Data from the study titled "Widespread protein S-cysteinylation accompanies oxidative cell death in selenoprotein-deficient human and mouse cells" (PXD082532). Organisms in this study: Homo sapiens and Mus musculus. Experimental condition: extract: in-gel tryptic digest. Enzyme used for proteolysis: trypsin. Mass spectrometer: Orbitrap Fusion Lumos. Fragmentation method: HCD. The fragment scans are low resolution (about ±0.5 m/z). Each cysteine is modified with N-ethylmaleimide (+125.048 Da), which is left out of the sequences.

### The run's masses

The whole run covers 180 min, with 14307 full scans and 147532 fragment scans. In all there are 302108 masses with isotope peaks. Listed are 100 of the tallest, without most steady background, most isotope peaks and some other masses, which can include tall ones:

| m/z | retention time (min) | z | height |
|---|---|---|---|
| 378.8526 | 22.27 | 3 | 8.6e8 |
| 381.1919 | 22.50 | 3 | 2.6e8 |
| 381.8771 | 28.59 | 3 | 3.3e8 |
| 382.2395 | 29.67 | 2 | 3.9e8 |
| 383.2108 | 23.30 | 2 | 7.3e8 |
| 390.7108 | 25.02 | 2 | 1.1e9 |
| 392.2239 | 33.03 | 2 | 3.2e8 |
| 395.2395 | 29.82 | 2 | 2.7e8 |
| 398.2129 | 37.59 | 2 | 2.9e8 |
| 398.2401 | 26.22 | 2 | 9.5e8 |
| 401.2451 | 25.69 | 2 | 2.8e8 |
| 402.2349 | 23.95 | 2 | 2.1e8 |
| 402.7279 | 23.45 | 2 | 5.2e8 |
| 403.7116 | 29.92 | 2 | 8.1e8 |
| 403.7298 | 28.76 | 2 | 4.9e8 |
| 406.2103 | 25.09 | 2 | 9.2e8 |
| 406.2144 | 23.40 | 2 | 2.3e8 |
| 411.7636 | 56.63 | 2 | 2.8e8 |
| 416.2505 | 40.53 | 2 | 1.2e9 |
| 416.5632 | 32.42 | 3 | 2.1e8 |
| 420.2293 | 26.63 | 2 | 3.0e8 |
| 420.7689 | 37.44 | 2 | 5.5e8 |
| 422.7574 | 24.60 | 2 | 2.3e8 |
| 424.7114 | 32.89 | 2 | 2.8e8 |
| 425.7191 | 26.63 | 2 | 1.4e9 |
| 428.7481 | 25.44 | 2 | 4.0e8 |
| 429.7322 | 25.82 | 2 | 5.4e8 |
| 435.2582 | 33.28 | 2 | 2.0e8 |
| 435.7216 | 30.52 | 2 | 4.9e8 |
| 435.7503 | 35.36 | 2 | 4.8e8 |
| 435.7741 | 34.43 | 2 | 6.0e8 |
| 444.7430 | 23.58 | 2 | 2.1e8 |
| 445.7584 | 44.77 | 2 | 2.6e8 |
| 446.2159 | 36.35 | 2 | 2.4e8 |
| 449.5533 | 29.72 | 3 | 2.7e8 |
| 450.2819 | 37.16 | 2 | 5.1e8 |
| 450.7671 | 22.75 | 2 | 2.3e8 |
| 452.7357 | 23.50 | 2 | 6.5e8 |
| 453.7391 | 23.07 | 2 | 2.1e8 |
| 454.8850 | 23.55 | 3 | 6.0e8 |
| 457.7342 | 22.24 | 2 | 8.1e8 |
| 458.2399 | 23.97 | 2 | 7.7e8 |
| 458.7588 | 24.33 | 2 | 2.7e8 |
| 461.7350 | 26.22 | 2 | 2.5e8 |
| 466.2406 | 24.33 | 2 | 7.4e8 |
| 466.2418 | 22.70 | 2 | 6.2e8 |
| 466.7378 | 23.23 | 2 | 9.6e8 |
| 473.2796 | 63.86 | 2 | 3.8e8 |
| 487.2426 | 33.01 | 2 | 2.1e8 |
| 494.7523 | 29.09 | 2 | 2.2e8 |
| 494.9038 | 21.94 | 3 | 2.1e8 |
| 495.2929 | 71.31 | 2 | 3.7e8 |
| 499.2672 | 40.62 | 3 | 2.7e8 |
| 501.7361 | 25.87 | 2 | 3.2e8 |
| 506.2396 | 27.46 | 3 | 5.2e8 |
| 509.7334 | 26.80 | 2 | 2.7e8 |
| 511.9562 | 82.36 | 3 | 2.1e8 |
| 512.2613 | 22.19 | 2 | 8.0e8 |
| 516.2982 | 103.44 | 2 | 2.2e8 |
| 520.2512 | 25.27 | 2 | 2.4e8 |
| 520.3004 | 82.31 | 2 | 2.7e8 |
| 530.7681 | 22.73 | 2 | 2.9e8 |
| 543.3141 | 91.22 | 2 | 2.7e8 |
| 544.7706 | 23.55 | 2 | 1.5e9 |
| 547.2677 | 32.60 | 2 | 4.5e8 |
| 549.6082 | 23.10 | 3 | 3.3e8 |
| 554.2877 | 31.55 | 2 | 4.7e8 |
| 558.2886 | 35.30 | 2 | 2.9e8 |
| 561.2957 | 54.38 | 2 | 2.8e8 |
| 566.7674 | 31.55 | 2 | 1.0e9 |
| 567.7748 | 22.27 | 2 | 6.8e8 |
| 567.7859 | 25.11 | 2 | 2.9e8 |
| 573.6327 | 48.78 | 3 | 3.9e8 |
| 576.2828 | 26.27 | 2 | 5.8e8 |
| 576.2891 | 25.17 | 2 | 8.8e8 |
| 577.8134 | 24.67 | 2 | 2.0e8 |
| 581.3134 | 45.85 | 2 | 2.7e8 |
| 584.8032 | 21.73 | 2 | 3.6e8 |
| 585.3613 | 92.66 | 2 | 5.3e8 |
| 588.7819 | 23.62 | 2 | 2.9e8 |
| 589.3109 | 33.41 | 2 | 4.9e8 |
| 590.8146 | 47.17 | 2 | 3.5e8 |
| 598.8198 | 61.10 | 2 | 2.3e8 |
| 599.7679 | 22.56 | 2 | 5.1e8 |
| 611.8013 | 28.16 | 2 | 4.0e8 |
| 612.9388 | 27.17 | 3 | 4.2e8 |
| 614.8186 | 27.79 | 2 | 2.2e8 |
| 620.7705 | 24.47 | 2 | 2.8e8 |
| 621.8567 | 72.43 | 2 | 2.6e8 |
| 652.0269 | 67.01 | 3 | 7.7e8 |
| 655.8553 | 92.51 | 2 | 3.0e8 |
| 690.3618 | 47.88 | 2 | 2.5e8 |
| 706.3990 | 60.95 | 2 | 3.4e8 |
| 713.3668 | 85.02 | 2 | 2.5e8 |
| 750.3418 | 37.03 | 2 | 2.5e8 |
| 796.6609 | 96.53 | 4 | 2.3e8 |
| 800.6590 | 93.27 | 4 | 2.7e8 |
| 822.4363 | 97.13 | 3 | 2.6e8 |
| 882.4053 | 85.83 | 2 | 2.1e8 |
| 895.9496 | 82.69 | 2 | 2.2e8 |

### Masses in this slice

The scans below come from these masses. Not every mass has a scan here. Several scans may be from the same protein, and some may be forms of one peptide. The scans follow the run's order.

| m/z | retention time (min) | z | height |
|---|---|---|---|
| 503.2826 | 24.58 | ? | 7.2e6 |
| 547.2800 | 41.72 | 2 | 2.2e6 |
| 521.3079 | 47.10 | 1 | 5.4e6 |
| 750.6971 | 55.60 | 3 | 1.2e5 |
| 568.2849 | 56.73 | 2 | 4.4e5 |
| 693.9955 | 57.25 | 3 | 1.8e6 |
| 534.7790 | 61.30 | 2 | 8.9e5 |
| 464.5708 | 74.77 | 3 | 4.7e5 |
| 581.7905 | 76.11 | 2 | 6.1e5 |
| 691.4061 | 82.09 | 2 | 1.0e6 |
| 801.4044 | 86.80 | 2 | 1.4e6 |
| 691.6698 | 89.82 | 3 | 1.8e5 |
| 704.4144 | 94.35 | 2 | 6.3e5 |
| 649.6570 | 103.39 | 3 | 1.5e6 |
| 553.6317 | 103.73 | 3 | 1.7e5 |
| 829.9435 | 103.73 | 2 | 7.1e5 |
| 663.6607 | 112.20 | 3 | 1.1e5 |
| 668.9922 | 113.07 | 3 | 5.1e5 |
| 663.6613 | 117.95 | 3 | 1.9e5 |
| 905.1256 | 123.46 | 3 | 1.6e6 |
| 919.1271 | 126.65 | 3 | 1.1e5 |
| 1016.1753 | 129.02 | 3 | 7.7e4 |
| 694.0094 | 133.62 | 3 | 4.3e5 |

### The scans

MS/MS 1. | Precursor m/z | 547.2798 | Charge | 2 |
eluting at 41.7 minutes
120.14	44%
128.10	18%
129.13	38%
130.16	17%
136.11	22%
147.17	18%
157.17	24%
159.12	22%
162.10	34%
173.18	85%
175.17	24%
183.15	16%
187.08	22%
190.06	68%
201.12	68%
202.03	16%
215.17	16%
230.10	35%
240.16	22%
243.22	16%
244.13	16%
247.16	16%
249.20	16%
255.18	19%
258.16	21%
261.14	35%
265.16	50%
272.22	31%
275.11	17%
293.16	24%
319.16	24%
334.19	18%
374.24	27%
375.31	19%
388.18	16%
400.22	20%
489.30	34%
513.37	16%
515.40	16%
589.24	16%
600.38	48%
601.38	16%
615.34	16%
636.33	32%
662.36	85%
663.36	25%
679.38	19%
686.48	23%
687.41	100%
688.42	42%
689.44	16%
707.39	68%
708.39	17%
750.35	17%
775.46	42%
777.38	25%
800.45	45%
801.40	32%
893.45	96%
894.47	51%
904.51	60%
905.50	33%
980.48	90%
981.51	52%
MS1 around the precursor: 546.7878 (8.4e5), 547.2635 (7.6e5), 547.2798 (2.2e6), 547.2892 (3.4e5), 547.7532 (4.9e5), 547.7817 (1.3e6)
Ranked matches:
#1 LSGEAFDINK (0.99)
Annotated peaks: immonium F = 120.14, y1-H2O+ = 129.13, y1+ = 147.17, a2+ = 173.18, b2-H2O+ = 183.15, b2+ = 201.12, a3+ = 230.10, b3-H2O+ = 240.16, y2-H2O+ = 243.22, y2-NH3+ = 244.13, b3+ = 258.16, y2+ = 261.14, y3+ = 374.24, y4+ = 489.30, y5+ = 636.33, y6+ = 707.39, y6+ iso1 = 708.39, y8+ = 893.45, y8+ iso1 = 894.47, y9+ = 980.48, y9+ iso1 = 981.51

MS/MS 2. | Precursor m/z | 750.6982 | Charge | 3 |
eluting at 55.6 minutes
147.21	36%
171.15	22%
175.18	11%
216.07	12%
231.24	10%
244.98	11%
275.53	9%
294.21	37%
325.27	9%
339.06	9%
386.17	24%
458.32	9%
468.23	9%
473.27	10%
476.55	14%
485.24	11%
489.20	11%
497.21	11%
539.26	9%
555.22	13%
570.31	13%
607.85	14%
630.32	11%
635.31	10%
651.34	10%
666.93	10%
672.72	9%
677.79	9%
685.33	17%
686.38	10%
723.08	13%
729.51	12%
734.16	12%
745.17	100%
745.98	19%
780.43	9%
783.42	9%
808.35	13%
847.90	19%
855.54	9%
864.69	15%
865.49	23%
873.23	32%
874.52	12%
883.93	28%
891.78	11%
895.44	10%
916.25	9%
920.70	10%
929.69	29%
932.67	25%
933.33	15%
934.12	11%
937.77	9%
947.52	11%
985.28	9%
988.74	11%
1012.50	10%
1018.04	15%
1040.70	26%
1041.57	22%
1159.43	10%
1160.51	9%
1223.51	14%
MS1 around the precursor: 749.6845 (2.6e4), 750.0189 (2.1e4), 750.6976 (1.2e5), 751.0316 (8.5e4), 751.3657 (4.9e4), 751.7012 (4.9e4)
Ranked matches:
#1 [Acetyl]-KSQVAELNDDDKDDEIVFK (0.90)
Annotated peaks: y1+ = 147.21, b1+ = 171.15, y2+ = 294.21, b3+ = 386.17, b4-NH3+ = 468.23, b4+ or y12+++ = 485.24, b5-NH3+ or b14+++ = 539.26, y5+ = 635.31, b6+ = 685.33, b7-H2O+ = 780.43, y13++ = 783.42, b14++ = 808.35, y14++ = 847.90, y7+ = 865.49, b15++ = 873.23, b8-NH3+ = 895.44, b16++ = 929.69, y18++ = 1040.70, y10+ = 1223.51

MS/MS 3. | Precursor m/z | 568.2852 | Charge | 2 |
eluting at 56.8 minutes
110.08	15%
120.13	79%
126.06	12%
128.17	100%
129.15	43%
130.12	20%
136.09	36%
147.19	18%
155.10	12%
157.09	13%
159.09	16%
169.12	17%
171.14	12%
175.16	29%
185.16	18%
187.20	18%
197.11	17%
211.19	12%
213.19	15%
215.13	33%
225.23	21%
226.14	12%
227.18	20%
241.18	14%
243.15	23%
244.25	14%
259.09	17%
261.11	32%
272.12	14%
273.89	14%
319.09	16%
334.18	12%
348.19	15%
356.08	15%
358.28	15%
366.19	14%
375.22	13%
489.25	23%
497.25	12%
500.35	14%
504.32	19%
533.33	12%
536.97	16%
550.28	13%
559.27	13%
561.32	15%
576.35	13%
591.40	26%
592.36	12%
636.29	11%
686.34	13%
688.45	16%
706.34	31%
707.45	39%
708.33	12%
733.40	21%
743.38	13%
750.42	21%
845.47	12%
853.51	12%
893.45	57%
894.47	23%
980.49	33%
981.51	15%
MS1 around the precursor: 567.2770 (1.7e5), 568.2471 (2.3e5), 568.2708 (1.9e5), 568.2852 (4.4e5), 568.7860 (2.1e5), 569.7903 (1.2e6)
Against scan 1, the neutral mass is about 42.01 Da heavier. The peaks in common include that scan's y1+, y2+, y4+, y5+, y6+, y8+ and y9+. Moved by the same mass: scan 1's b2+ to 243.15.
Ranked matches:
#1 [Acetyl]-LSGEAFDINK (0.80)
Annotated peaks: immonium F = 120.13, a1+ = 128.17, y1+ = 147.19, a2+ = 215.13, b2-H2O+ = 225.23, b2+ = 243.15, y2+ = 261.11, a3+ = 272.12, y4+ = 489.25, b5+ = 500.35, precursor-H2O++ = 559.27, y5+ = 636.29, y6+ = 707.45, y6+ iso1 = 708.33, y8+ = 893.45, y8+ iso1 = 894.47, y9+ = 980.49, y9+ iso1 = 981.51

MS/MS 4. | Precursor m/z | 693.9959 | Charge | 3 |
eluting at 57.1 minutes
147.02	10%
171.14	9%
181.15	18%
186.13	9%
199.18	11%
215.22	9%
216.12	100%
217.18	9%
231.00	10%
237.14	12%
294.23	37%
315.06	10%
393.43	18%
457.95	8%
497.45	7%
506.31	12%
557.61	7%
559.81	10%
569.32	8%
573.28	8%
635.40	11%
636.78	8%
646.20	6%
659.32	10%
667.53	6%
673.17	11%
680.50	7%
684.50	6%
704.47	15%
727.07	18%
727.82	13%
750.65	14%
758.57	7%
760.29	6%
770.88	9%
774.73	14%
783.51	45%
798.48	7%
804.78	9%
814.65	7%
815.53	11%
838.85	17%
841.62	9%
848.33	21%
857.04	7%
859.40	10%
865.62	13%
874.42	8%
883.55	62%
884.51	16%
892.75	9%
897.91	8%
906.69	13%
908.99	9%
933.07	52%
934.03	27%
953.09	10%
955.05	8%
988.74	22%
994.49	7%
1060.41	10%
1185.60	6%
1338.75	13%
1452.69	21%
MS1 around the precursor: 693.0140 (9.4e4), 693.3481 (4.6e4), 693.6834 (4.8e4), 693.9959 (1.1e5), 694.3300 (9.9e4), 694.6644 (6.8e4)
Compared with scan 2, the neutral mass is about 170.11 Da lighter. The peaks in common include that scan's y1+, y2+, y5+, y7+ and y13++. Shifted by that mass: scan 2's b3+ to 216.12 (b2+ here).
Ranked matches:
#1 SQVAELNDDDKDDEIVFK (0.99)
Annotated peaks: y1+ = 147.02, b2-NH3+ = 199.18, b2+ = 216.12, y2+ = 294.23, b3+ or b6++ = 315.06, y3+ = 393.43, y4+ = 506.31, y5+ = 635.40, y12++ = 727.07, y6+ = 750.65, y13++ = 783.51, y14++ or y7-NH3+ = 848.33, y7+ = 865.62, y15-H2O++ = 874.42, y15++ = 883.55, y16++ = 933.07, y11+ = 1338.75, y12+ = 1452.69

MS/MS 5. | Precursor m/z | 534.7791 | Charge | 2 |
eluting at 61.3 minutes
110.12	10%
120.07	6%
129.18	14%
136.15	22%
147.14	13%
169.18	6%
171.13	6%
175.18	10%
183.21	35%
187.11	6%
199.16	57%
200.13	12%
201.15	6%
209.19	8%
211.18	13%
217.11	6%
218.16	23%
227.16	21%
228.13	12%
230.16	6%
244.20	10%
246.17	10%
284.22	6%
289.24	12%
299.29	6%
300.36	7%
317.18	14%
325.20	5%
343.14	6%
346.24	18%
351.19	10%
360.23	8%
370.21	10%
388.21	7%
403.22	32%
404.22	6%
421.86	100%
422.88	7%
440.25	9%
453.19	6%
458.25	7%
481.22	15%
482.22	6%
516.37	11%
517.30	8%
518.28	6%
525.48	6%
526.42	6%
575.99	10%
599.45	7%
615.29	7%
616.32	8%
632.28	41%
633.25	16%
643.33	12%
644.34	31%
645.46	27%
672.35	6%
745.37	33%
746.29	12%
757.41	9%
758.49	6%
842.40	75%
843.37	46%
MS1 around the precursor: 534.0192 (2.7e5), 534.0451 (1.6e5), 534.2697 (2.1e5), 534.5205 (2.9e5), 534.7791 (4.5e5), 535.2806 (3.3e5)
Ranked matches:
#1 LLPLNDCR (0.99)
Annotated peaks: y1+ = 175.18, a2+ = 199.16, b2-H2O+ = 209.19, b2+ = 227.16, y2+ = 403.22, y2+ iso1 = 404.22, y6++ = 421.86, y3+ = 518.28, y4-NH3+ = 615.29, y4+ = 632.28, y4+ iso1 = 633.25, y5+ = 745.37, y5+ iso1 = 746.29, y6+ = 842.40, y6+ iso1 = 843.37

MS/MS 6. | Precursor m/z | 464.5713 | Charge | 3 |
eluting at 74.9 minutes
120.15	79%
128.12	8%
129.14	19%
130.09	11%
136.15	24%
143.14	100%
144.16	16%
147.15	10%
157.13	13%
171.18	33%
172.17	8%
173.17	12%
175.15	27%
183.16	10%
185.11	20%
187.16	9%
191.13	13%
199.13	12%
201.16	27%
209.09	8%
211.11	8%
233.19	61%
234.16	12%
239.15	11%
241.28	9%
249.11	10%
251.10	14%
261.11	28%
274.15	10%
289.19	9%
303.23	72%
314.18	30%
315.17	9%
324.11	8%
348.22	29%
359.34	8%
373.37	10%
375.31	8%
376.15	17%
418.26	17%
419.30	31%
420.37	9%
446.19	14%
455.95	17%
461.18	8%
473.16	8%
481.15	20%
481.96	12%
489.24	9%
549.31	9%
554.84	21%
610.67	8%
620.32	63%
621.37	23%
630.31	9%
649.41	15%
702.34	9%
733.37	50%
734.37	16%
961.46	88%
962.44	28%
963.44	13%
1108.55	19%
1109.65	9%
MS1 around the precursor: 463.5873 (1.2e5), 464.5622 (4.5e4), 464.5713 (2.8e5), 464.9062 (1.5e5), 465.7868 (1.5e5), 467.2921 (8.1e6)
Ranked matches:
#1 AVLFCLSDDKR (0.99)
Annotated peaks: immonium F = 120.15, a2+ = 143.14, y1-H2O+ = 157.13, b2+ = 171.18, y1+ = 175.15, y2+ = 303.23, y3+ = 418.26, y7-NH3++ = 473.16, y7++ = 481.15, y8++ = 554.84, y5+ = 620.32, y5+ iso1 = 621.37, y6+ = 733.37, y6+ iso1 = 734.37, y7+ = 961.46, y7+ iso1 = 962.44, y8+ = 1108.55, y8+ iso1 = 1109.65

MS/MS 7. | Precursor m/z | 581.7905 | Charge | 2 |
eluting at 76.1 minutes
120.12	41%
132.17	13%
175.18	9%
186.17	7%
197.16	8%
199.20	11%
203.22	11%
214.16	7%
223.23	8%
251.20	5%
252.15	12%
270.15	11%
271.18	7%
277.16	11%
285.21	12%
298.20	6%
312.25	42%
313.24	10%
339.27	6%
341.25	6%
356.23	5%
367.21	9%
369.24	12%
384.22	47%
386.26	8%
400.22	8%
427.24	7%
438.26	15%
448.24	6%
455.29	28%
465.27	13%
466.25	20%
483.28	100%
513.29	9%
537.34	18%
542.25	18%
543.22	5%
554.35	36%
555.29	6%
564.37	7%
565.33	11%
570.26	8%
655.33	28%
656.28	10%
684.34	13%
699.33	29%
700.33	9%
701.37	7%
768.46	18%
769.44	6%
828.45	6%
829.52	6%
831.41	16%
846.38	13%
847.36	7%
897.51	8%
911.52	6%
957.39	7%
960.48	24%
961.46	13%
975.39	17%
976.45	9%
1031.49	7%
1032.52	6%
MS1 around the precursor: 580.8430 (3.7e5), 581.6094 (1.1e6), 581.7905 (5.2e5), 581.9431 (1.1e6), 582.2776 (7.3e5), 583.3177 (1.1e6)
Ranked matches: not identified

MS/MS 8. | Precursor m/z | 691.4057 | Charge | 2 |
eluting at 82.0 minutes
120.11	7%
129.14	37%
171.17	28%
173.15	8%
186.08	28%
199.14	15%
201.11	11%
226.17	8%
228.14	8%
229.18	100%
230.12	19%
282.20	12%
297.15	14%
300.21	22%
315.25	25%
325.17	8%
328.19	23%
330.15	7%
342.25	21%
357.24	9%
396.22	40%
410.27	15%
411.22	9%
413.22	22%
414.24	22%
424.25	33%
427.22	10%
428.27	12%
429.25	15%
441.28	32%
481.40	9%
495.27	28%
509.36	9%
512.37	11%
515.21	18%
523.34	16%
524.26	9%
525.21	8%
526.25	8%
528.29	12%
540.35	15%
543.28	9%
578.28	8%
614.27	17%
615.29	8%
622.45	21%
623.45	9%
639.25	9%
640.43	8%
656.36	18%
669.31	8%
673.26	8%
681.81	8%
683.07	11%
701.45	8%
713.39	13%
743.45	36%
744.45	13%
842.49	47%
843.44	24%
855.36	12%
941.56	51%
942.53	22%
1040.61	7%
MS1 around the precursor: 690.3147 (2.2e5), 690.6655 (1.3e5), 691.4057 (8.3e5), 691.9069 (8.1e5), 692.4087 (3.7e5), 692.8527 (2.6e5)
Ranked matches:
#1 LGGNVVVSLEGKPL (0.99)
Annotated peaks: b2+ = 171.17, b3+ = 228.14, y2+ = 229.18, b4-NH3+ = 325.17, b4+ = 342.25, y3+ = 357.24, y4-H2O+ = 396.22, a5+ = 413.22, y4+ = 414.24, b5-NH3+ = 424.25, b5+ = 441.28, a6+ = 512.37, b6-NH3+ = 523.34, b6+ = 540.35, y5+ = 543.28, b7-NH3+ = 622.45, b7-NH3+ iso1 = 623.45, y6+ = 656.36, y7+ = 743.45, y7+ iso1 = 744.45, y8+ = 842.49, y8+ iso1 = 843.44, y9+ = 941.56, y9+ iso1 = 942.53, y10+ = 1040.61

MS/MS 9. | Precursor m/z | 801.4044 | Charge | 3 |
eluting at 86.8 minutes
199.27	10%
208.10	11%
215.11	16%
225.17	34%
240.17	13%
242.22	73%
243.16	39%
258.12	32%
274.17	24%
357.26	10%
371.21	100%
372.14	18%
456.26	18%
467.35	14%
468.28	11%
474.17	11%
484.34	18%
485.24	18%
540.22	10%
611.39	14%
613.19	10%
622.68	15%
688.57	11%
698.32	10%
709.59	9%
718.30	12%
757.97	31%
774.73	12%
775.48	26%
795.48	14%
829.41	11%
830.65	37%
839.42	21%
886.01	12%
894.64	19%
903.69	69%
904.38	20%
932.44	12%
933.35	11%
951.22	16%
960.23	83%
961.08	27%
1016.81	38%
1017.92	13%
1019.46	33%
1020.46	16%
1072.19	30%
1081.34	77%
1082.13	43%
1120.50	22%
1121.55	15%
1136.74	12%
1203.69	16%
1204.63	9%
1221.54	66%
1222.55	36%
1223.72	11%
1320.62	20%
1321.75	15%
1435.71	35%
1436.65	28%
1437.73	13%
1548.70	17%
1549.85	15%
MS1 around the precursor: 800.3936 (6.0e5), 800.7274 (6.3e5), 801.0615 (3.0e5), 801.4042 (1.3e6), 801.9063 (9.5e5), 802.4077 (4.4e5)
Ranked matches: no peptide assigned

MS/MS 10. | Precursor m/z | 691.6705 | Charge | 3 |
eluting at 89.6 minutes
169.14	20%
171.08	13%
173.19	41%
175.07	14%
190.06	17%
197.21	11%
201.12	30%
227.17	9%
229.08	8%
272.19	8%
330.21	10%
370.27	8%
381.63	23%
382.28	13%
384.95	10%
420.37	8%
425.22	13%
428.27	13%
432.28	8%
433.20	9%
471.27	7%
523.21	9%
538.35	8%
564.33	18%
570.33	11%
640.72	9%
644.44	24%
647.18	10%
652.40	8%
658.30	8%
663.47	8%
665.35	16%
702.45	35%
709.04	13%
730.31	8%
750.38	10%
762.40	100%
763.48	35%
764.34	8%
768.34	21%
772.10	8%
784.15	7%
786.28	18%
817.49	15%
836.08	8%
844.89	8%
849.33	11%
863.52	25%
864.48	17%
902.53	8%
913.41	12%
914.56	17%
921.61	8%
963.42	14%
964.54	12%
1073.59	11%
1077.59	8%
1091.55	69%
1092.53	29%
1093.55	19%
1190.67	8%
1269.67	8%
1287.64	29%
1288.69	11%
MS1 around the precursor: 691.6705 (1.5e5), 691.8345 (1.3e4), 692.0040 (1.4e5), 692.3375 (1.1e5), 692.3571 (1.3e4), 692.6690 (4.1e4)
Ranked matches:
#1 TVDSQGPTPVCTPTFLER (0.99)
Annotated peaks: a2+ = 173.19, y1+ = 175.07, b2+ = 201.12, y7++ = 432.28, b9-H2O++ = 433.20, y4+ = 564.33, b6-H2O+ = 570.33, y10++ = 644.44, y5+ = 665.35, y6+ = 762.40, y6+ iso1 = 763.48, b8-H2O+ = 768.34, y13++ = 772.10, b8+ = 786.28, y14++ = 836.08, y7+ = 863.52, y7+ iso1 = 864.48, y8-H2O+ = 1073.59, y8+ = 1091.55, y8+ iso1 = 1092.53, y9+ = 1190.67, y10-H2O+ = 1269.67, y10+ = 1287.64, y10+ iso1 = 1288.69

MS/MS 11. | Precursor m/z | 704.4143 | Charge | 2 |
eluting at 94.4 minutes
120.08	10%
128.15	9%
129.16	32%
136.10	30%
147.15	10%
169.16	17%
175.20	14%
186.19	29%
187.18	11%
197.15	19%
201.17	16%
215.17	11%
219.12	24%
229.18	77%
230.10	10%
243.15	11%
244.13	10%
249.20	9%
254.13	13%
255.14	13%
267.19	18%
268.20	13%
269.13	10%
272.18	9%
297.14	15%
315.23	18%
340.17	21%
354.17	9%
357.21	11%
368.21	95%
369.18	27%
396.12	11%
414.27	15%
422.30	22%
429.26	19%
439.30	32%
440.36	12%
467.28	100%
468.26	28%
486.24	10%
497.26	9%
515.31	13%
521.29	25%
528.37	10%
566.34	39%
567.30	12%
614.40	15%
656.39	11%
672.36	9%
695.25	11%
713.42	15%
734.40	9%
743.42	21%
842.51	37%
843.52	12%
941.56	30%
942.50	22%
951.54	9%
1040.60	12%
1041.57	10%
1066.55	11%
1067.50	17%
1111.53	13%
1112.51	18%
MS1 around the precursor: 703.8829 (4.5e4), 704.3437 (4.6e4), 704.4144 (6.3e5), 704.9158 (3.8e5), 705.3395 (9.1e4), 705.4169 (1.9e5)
Against scan 8, this peptide measures about 26.02 Da heavier. Recurring here: scan 8's y2+, y3+, y4+, y6+, y7+, y8+, y9+ and y10+. Moved by the same mass: scan 8's b2+ to 197.15, b3+ to 254.13, b4+ to 368.21, b5+ to 467.28, b6+ to 566.34.
Ranked matches:
#1 [Delta:H(2)C(2)]-LGGNVVVSLEGKPL (0.90)
Annotated peaks: a2+ = 169.16, b2+ = 197.15, y2+ = 229.18, b3+ = 254.13, a4+ = 340.17, y3+ = 357.21, b4+ = 368.21, b4+ iso1 = 369.18, y4+ = 414.27, a5+ = 439.30, b5+ = 467.28, b5+ iso1 = 468.26, b6+ = 566.34, b6+ iso1 = 567.30, y6+ = 656.39, b8-H2O+ = 734.40, y7+ = 743.42, y8+ = 842.51, y8+ iso1 = 843.52, y9+ = 941.56, y9+ iso1 = 942.50, y10+ = 1040.60, y10+ iso1 = 1041.57

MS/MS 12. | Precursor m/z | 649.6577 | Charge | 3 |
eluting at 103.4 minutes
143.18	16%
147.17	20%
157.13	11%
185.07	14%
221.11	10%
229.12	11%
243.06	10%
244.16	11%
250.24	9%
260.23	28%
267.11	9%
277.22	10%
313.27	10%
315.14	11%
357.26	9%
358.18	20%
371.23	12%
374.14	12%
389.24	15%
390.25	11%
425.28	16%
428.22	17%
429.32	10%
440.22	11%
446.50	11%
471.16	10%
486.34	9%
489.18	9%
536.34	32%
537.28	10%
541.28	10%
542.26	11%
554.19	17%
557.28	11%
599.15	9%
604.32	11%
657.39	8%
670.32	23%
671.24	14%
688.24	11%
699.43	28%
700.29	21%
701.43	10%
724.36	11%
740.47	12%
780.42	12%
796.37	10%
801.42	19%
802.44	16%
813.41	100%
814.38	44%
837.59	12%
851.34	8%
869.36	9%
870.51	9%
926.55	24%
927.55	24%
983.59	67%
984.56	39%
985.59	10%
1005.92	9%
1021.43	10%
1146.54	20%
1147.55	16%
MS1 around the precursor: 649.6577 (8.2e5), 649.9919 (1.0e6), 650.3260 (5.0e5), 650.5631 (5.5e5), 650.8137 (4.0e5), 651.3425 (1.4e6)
Ranked matches:
#1 IAQDLEMYGINYFEIK (0.99)
Annotated peaks: y1+ = 147.17, a2+ = 157.13, b2+ = 185.07, y2+ = 260.23, b3+ = 313.27, y3-H2O+ = 371.23, y3+ = 389.24, b4+ = 428.22, y4+ = 536.34, y4+ iso1 = 537.28, b5+ = 541.28, b6+ = 670.32, y5+ = 699.43, y6-NH3+ = 796.37, b7+ = 801.42, y6+ = 813.41, y6+ iso1 = 814.38, y7+ = 926.55, y8+ = 983.59, y8+ iso1 = 984.56, b9+ = 1021.43, y9+ = 1146.54, y9+ iso1 = 1147.55

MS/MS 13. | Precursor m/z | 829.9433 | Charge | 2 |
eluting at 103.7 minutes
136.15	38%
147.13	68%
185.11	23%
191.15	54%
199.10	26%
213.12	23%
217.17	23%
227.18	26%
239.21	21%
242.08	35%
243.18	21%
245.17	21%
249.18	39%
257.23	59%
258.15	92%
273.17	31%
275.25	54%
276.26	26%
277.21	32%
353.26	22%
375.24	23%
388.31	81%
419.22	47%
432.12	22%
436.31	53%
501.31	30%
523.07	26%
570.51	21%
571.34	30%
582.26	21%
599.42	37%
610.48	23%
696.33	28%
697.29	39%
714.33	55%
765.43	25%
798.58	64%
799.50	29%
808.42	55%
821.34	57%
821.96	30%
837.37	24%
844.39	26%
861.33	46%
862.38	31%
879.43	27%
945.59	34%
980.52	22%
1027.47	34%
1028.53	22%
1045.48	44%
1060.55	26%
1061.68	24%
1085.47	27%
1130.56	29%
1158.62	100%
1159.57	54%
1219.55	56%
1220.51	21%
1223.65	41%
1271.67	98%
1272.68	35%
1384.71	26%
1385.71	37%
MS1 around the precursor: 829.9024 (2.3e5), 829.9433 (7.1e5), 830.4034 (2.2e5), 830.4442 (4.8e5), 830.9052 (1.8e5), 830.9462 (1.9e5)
Ranked matches:
#1 KGIDYDFPSLILQK, carrying a sodium ion in place of a proton (+21.982 Da) at an undetermined site (0.90)
Annotated peaks: immonium Y = 136.15, y1+ = 147.13, y2-H2O+ = 257.23, y2+ = 275.25, y3+ = 388.31, b4-NH3+ = 419.22, b4+ = 436.31, y4+ = 501.31, a5+ = 571.34, b5-NH3+ = 582.26, b5+ = 599.42, b6-H2O+ = 696.33, b6-NH3+ = 697.29, b6+ = 714.33, y7+ = 798.58, y7+ iso1 = 799.50, precursor-H2O++ = 821.34, b7-NH3+ = 844.39, b7+ = 861.33, b7+ iso1 = 862.38, y8+ = 945.59, b9-H2O+ = 1027.47, b9+ = 1045.48, y9+ = 1060.55, a10+ = 1130.56, b10+ = 1158.62, b10+ iso1 = 1159.57, y10+ = 1223.65, b11+ = 1271.67, b11+ iso1 = 1272.68, b12+ = 1384.71

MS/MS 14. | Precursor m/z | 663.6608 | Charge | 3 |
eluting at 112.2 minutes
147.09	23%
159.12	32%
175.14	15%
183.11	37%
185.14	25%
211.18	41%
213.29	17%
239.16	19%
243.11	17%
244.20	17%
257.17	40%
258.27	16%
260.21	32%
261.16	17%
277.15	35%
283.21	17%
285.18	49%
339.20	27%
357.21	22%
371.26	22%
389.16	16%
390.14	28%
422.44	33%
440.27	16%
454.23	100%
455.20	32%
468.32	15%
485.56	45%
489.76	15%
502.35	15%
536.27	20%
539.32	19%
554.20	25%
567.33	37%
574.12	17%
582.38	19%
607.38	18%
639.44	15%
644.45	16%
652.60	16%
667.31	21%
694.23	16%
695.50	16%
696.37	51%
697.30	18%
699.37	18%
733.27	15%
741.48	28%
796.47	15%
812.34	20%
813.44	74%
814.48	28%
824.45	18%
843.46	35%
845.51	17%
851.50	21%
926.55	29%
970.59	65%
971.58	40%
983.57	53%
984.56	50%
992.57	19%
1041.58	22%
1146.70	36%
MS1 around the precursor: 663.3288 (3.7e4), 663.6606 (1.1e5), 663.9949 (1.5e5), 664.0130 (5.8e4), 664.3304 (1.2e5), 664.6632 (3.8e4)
Compared with scan 12, this peptide measures about 42.01 Da heavier. Recurring here: that scan's y2+, y3+, y4+, y5+, y6+, y7+, y8+ and y9+. Moved by the same mass: scan 12's b7+ to 843.46.
Ranked matches:
#1 [Delta:H(2)C(2)]-IAQDLEM[Oxidation]YGINYFEIK (0.90)
Annotated peaks: y1+ = 147.09, a2+ = 183.11, b2+ = 211.18, y2+ = 260.21, b3+ = 339.20, y3-H2O+ = 371.26, y3+ = 389.16, b4+ = 454.23, b4+ iso1 = 455.20, y4+ = 536.27, a5+ = 539.32, b5+ = 567.33, y9++ = 574.12, b6+ = 696.37, b6+ iso1 = 697.30, y5+ = 699.37, y6+ = 813.44, y6+ iso1 = 814.48, b7+ = 843.46, y7+ = 926.55, y8+ = 983.57, y9+ = 1146.70

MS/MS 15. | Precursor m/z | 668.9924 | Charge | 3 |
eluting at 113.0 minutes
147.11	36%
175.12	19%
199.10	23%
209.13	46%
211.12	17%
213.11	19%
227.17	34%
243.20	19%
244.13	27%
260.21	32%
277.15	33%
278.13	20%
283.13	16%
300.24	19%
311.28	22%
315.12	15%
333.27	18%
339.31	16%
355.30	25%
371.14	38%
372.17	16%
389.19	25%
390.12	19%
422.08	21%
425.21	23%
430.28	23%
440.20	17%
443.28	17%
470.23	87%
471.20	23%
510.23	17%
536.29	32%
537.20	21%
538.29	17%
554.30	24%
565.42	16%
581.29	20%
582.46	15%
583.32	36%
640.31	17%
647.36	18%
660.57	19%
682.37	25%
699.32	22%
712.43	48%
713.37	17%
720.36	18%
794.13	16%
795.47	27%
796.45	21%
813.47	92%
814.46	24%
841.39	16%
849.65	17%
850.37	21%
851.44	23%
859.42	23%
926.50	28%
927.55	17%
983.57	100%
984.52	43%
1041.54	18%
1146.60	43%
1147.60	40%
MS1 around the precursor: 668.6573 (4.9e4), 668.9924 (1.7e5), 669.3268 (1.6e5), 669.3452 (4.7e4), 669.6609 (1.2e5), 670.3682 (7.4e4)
Relative to scan 14, the neutral mass is about 15.99 Da heavier. Shared peaks include that scan's y2+, y3+, y4+, y5+, y6+, y7+, y8+ and y9+. Shifted by that mass: that scan's b2+ to 227.17, b3+ to 355.30, b4+ to 470.23, b5+ to 583.32, b7+ to 859.42.
Ranked matches:
#1 [Acetyl]-IAQDLEM[Oxidation]YGINYFEIK (0.85)
Annotated peaks: y1+ = 147.11, a2+ = 199.10, b2-H2O+ = 209.13, b2+ = 227.17, y2-NH3+ = 243.20, y2+ = 260.21, b3+ = 355.30, y3+ = 389.19, b4+ = 470.23, b4+ iso1 = 471.20, y4+ = 536.29, b5+ = 583.32, y10++ = 647.36, y5-NH3+ = 682.37, y5+ = 699.32, y6-H2O+ = 795.47, y6+ = 813.47, y6+ iso1 = 814.46, b7-H2O+ = 841.39, b7+ = 859.42, y7+ = 926.50, y7+ iso1 = 927.55, y8+ = 983.57, y8+ iso1 = 984.52, y9+ = 1146.60, y9+ iso1 = 1147.60

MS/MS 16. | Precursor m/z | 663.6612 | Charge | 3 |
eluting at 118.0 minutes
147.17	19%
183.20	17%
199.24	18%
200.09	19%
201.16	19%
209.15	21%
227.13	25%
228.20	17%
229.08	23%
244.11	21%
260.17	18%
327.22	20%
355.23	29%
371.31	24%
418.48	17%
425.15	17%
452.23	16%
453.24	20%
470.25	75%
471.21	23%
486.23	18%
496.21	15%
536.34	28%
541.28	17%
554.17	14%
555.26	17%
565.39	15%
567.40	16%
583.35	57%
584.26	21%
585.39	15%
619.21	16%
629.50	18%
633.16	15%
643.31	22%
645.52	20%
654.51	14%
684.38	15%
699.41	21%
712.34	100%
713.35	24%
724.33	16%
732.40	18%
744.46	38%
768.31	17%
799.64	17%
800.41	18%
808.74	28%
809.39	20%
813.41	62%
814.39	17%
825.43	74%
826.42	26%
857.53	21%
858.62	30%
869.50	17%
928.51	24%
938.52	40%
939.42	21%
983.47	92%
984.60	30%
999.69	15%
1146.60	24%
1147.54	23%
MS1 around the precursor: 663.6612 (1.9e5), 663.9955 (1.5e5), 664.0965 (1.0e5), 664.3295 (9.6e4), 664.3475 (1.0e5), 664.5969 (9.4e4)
Against scan 15, this peptide measures about 15.99 Da lighter. The peaks in common include that scan's b5+, y1+, y2+, y4+, y5+, y6+, y8+ and y9+.
Ranked matches:
#1 [Acetyl]-IAQDLEMYGINYFEIK (0.85)
Annotated peaks: y1+ = 147.17, a2+ = 199.24, b2-H2O+ = 209.15, b2+ = 227.13, y2+ = 260.17, a3+ = 327.22, b3+ = 355.23, b4-H2O+ = 452.23, b4-NH3+ = 453.24, b4+ = 470.25, b4+ iso1 = 471.21, y4+ = 536.34, b5+ = 583.35, b5+ iso1 = 584.26, a6+ = 684.38, y5+ = 699.41, b6+ = 712.34, b6+ iso1 = 713.35, y6+ = 813.41, y6+ iso1 = 814.39, b7-H2O+ = 825.43, y8+ = 983.47, y8+ iso1 = 984.60, y9+ = 1146.60

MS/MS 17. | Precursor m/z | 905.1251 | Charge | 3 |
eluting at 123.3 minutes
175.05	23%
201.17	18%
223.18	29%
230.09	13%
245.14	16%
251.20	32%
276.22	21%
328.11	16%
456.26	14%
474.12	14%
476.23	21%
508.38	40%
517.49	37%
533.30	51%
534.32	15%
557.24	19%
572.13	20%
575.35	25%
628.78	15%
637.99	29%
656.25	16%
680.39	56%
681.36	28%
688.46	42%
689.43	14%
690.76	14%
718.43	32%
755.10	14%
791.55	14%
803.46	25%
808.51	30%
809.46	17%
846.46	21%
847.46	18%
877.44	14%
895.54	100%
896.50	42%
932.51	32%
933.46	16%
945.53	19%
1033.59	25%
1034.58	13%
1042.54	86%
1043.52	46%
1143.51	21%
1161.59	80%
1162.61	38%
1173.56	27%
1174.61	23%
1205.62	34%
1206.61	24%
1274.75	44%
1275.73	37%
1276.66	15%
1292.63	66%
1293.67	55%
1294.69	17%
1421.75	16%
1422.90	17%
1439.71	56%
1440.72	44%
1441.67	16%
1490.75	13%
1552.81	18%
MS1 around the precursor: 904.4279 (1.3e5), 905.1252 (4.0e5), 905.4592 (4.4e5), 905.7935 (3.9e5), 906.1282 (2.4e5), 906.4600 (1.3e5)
Ranked matches:
#1 HLPNLLDETQIFSYFSQFGTVTR (0.99)
Annotated peaks: y1+ = 175.05, a2+ = 223.18, b2+ = 251.20, y2+ = 276.22, y4+ = 476.23, b9++ = 517.49, y5+ = 533.30, y5+ iso1 = 534.32, b5+ = 575.35, b11-H2O++ = 628.78, b11++ or y11-H2O++ = 637.99, y6+ = 680.39, y6+ iso1 = 681.36, b6+ = 688.46, b6+ iso1 = 689.43, b13++ = 755.10, b7+ = 803.46, y7+ = 808.51, y7+ iso1 = 809.46, y8-H2O+ = 877.44, y8+ = 895.54, y8+ iso1 = 896.50, b8+ = 932.51, b8+ iso1 = 933.46, b9+ = 1033.59, b9+ iso1 = 1034.58, y9+ = 1042.54, y9+ iso1 = 1043.52, b10-H2O+ = 1143.51, b10+ = 1161.59, b10+ iso1 = 1162.61, y10+ = 1205.62, y10+ iso1 = 1206.61, b11+ = 1274.75, b11+ iso1 = 1275.73, y11+ = 1292.63, y11+ iso1 = 1293.67, b12+ = 1421.75, b12+ iso1 = 1422.90, y12+ = 1439.71, y12+ iso1 = 1440.72, b13-H2O+ = 1490.75, y13+ = 1552.81

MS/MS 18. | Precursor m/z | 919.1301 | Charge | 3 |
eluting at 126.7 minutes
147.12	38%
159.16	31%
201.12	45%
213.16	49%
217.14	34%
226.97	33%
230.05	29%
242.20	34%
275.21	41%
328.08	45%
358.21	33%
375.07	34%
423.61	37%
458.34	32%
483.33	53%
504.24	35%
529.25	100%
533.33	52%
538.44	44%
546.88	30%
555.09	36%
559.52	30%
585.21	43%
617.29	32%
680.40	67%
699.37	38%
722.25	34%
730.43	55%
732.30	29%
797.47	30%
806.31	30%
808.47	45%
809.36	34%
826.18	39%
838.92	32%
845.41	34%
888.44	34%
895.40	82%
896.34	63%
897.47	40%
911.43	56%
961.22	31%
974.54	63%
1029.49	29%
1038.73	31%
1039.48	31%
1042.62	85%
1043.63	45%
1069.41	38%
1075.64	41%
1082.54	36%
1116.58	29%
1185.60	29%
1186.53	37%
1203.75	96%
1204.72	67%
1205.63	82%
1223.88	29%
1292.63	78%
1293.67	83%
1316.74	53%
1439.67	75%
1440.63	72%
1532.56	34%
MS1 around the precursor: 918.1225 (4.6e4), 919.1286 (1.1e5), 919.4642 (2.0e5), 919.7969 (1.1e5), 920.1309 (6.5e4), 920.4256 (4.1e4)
Ranked matches:
#1 [Acetyl]-HLPNLLDETQIFSYFSQFGTVTR (0.30)
Annotated peaks: b2++ = 147.12, b2-H2O+ = 275.21, b4+ = 504.24, y5+ = 533.33, b9++ = 538.44, b5+ = 617.29, y6+ = 680.40, b6+ = 730.43, b12++ = 732.30, y7+ = 808.47, b7+ = 845.41, y8+ = 895.40, b8+ or b16++ = 974.54, b17-H2O++ = 1029.49, b17++ = 1038.73, y9+ = 1042.62, y9+ iso1 = 1043.63, b9+ = 1075.64, b10-H2O+ = 1185.60, b10+ = 1203.75, b10+ iso1 = 1204.72, y10+ = 1205.63, y21-NH3++ = 1223.88, y11+ = 1292.63, b11+ = 1316.74, y12+ = 1439.67, y12+ iso1 = 1440.63

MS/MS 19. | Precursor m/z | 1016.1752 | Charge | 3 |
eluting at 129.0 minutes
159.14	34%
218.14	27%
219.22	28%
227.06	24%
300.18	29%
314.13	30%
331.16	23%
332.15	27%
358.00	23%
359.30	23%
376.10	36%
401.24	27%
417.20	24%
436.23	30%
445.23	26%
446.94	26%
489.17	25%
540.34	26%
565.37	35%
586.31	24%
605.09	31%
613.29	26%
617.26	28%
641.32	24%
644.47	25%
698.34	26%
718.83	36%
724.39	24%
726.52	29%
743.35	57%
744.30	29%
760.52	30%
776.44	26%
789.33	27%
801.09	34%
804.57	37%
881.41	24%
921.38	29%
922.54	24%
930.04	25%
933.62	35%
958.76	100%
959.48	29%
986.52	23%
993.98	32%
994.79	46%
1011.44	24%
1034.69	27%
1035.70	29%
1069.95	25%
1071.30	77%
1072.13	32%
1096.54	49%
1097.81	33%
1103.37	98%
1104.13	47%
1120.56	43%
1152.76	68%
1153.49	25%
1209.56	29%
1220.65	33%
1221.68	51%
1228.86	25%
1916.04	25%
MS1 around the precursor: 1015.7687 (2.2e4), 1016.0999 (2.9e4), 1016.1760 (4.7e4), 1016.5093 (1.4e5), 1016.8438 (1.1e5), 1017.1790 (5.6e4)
Ranked matches:
#1 GELTDNLVAM[Oxidation]APAAGYHVWLWAVEAFAK (0.99)
Annotated peaks: immonium W = 159.14, y2+ = 218.14, b3+ = 300.18, b4+ = 401.24, y4+ = 436.23, y5+ = 565.37, b6-NH3+ = 613.29, b7+ = 743.35, b7+ iso1 = 744.30, y8+ = 921.38, y17++ = 958.76, y18++ = 993.98, y9+ = 1034.69, y20++ = 1103.37, y21++ = 1152.76, y22++ = 1209.56, y10+ = 1220.65, y17+ = 1916.04

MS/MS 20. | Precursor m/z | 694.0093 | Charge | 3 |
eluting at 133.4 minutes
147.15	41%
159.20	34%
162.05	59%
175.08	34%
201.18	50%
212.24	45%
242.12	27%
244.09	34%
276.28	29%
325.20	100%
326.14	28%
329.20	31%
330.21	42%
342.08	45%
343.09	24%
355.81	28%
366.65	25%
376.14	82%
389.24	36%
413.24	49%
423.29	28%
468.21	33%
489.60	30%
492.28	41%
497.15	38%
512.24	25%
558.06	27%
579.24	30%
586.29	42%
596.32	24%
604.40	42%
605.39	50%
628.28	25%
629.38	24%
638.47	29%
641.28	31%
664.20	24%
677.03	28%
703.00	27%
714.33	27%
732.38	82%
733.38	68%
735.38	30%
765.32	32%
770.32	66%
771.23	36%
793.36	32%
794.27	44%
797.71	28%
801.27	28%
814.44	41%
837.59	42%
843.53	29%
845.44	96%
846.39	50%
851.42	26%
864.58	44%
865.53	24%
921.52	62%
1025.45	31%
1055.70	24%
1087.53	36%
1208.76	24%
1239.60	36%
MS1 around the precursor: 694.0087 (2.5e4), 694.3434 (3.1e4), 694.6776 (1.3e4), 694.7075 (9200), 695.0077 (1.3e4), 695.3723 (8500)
Ranked matches:
#1 [Acetyl]-FYPEDVAEELIQDITQK (0.65)
Annotated peaks: y1+ = 147.15, a1+ = 162.05, a2+ = 325.20, y6++ = 366.65, y3+ = 376.14, y7++ = 423.29, b8++ = 497.15, b4+ = 579.24, y5+ = 604.40, y6-H2O+ = 714.33, y6+ = 732.38, b6+ = 793.36, y7+ = 845.44, y7+ iso1 = 846.39, y15++ = 864.58, y9+ = 1087.53

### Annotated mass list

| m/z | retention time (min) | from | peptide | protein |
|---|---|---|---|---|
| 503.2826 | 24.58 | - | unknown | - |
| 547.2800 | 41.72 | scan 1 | LSGEAFDINK | GEMIN5 |
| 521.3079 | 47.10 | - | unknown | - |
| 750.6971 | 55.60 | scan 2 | [Acetyl]-KSQVAELNDDDKDDEIVFK | NIFK |
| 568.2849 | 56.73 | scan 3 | [Acetyl]-LSGEAFDINK (uncertain) | GEMIN5, if the peptide is right |
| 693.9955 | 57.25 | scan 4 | SQVAELNDDDKDDEIVFK | NIFK |
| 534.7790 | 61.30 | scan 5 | LLPLNDCR | CFL2 |
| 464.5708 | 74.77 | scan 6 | AVLFCLSDDKR | CFL2 |
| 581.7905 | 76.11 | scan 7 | unknown | - |
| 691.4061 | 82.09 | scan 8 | LGGNVVVSLEGKPL | CFL2 |
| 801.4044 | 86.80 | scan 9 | unknown | - |
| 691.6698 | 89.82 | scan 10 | TVDSQGPTPVCTPTFLER | NIFK |
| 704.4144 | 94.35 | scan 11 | [Delta:H(2)C(2)]-LGGNVVVSLEGKPL | CFL2 |
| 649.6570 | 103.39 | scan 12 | IAQDLEMYGINYFEIK | EZR |
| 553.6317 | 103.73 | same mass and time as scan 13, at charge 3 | KGIDYDFPSLILQK + a sodium ion in place of a proton (+21.982 Da) (site open) | NIFK |
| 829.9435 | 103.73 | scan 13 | KGIDYDFPSLILQK with a sodium ion in place of a proton (+21.982 Da); the site is not settled | NIFK |
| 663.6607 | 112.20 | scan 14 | [Delta:H(2)C(2)]-IAQDLEM[Oxidation]YGINYFEIK | EZR |
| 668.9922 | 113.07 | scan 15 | [Acetyl]-IAQDLEM[Oxidation]YGINYFEIK | EZR |
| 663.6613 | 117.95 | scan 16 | [Acetyl]-IAQDLEMYGINYFEIK | EZR |
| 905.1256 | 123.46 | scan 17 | HLPNLLDETQIFSYFSQFGTVTR | NIFK |
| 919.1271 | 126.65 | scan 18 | [Acetyl]-HLPNLLDETQIFSYFSQFGTVTR (only a guess) | NIFK, if the peptide is right |
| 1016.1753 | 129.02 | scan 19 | GELTDNLVAM[Oxidation]APAAGYHVWLWAVEAFAK | GEMIN5 |
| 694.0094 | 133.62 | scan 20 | [Acetyl]-FYPEDVAEELIQDITQK (uncertain) | EZR, if the peptide is right |

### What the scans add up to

- Scans 1 and 19: 2 peptides of Gem-associated protein 5 (GEMIN5, Q8TEQ6, Homo sapiens). These scans cover residues 515-524 and 943-970 of its 1508 residues. Scan 3 may belong here too.
- Scans 2, 4, 10, 13 and 17: 5 peptides of MKI67 FHA domain-interacting nucleolar phosphoprotein (NIFK, Q9BYG3, Homo sapiens). These scans cover residues 51-73, 179-192, 227-244 and 246-264 of its 293 residues. Scan 18 may belong here too.
- Scans 5, 6, 8 and 11: 3 peptides of Cofilin-2 (CFL2, Q9Y281, Homo sapiens). These scans cover residues 35-45, 74-81 and 153-166 of its 166 residues.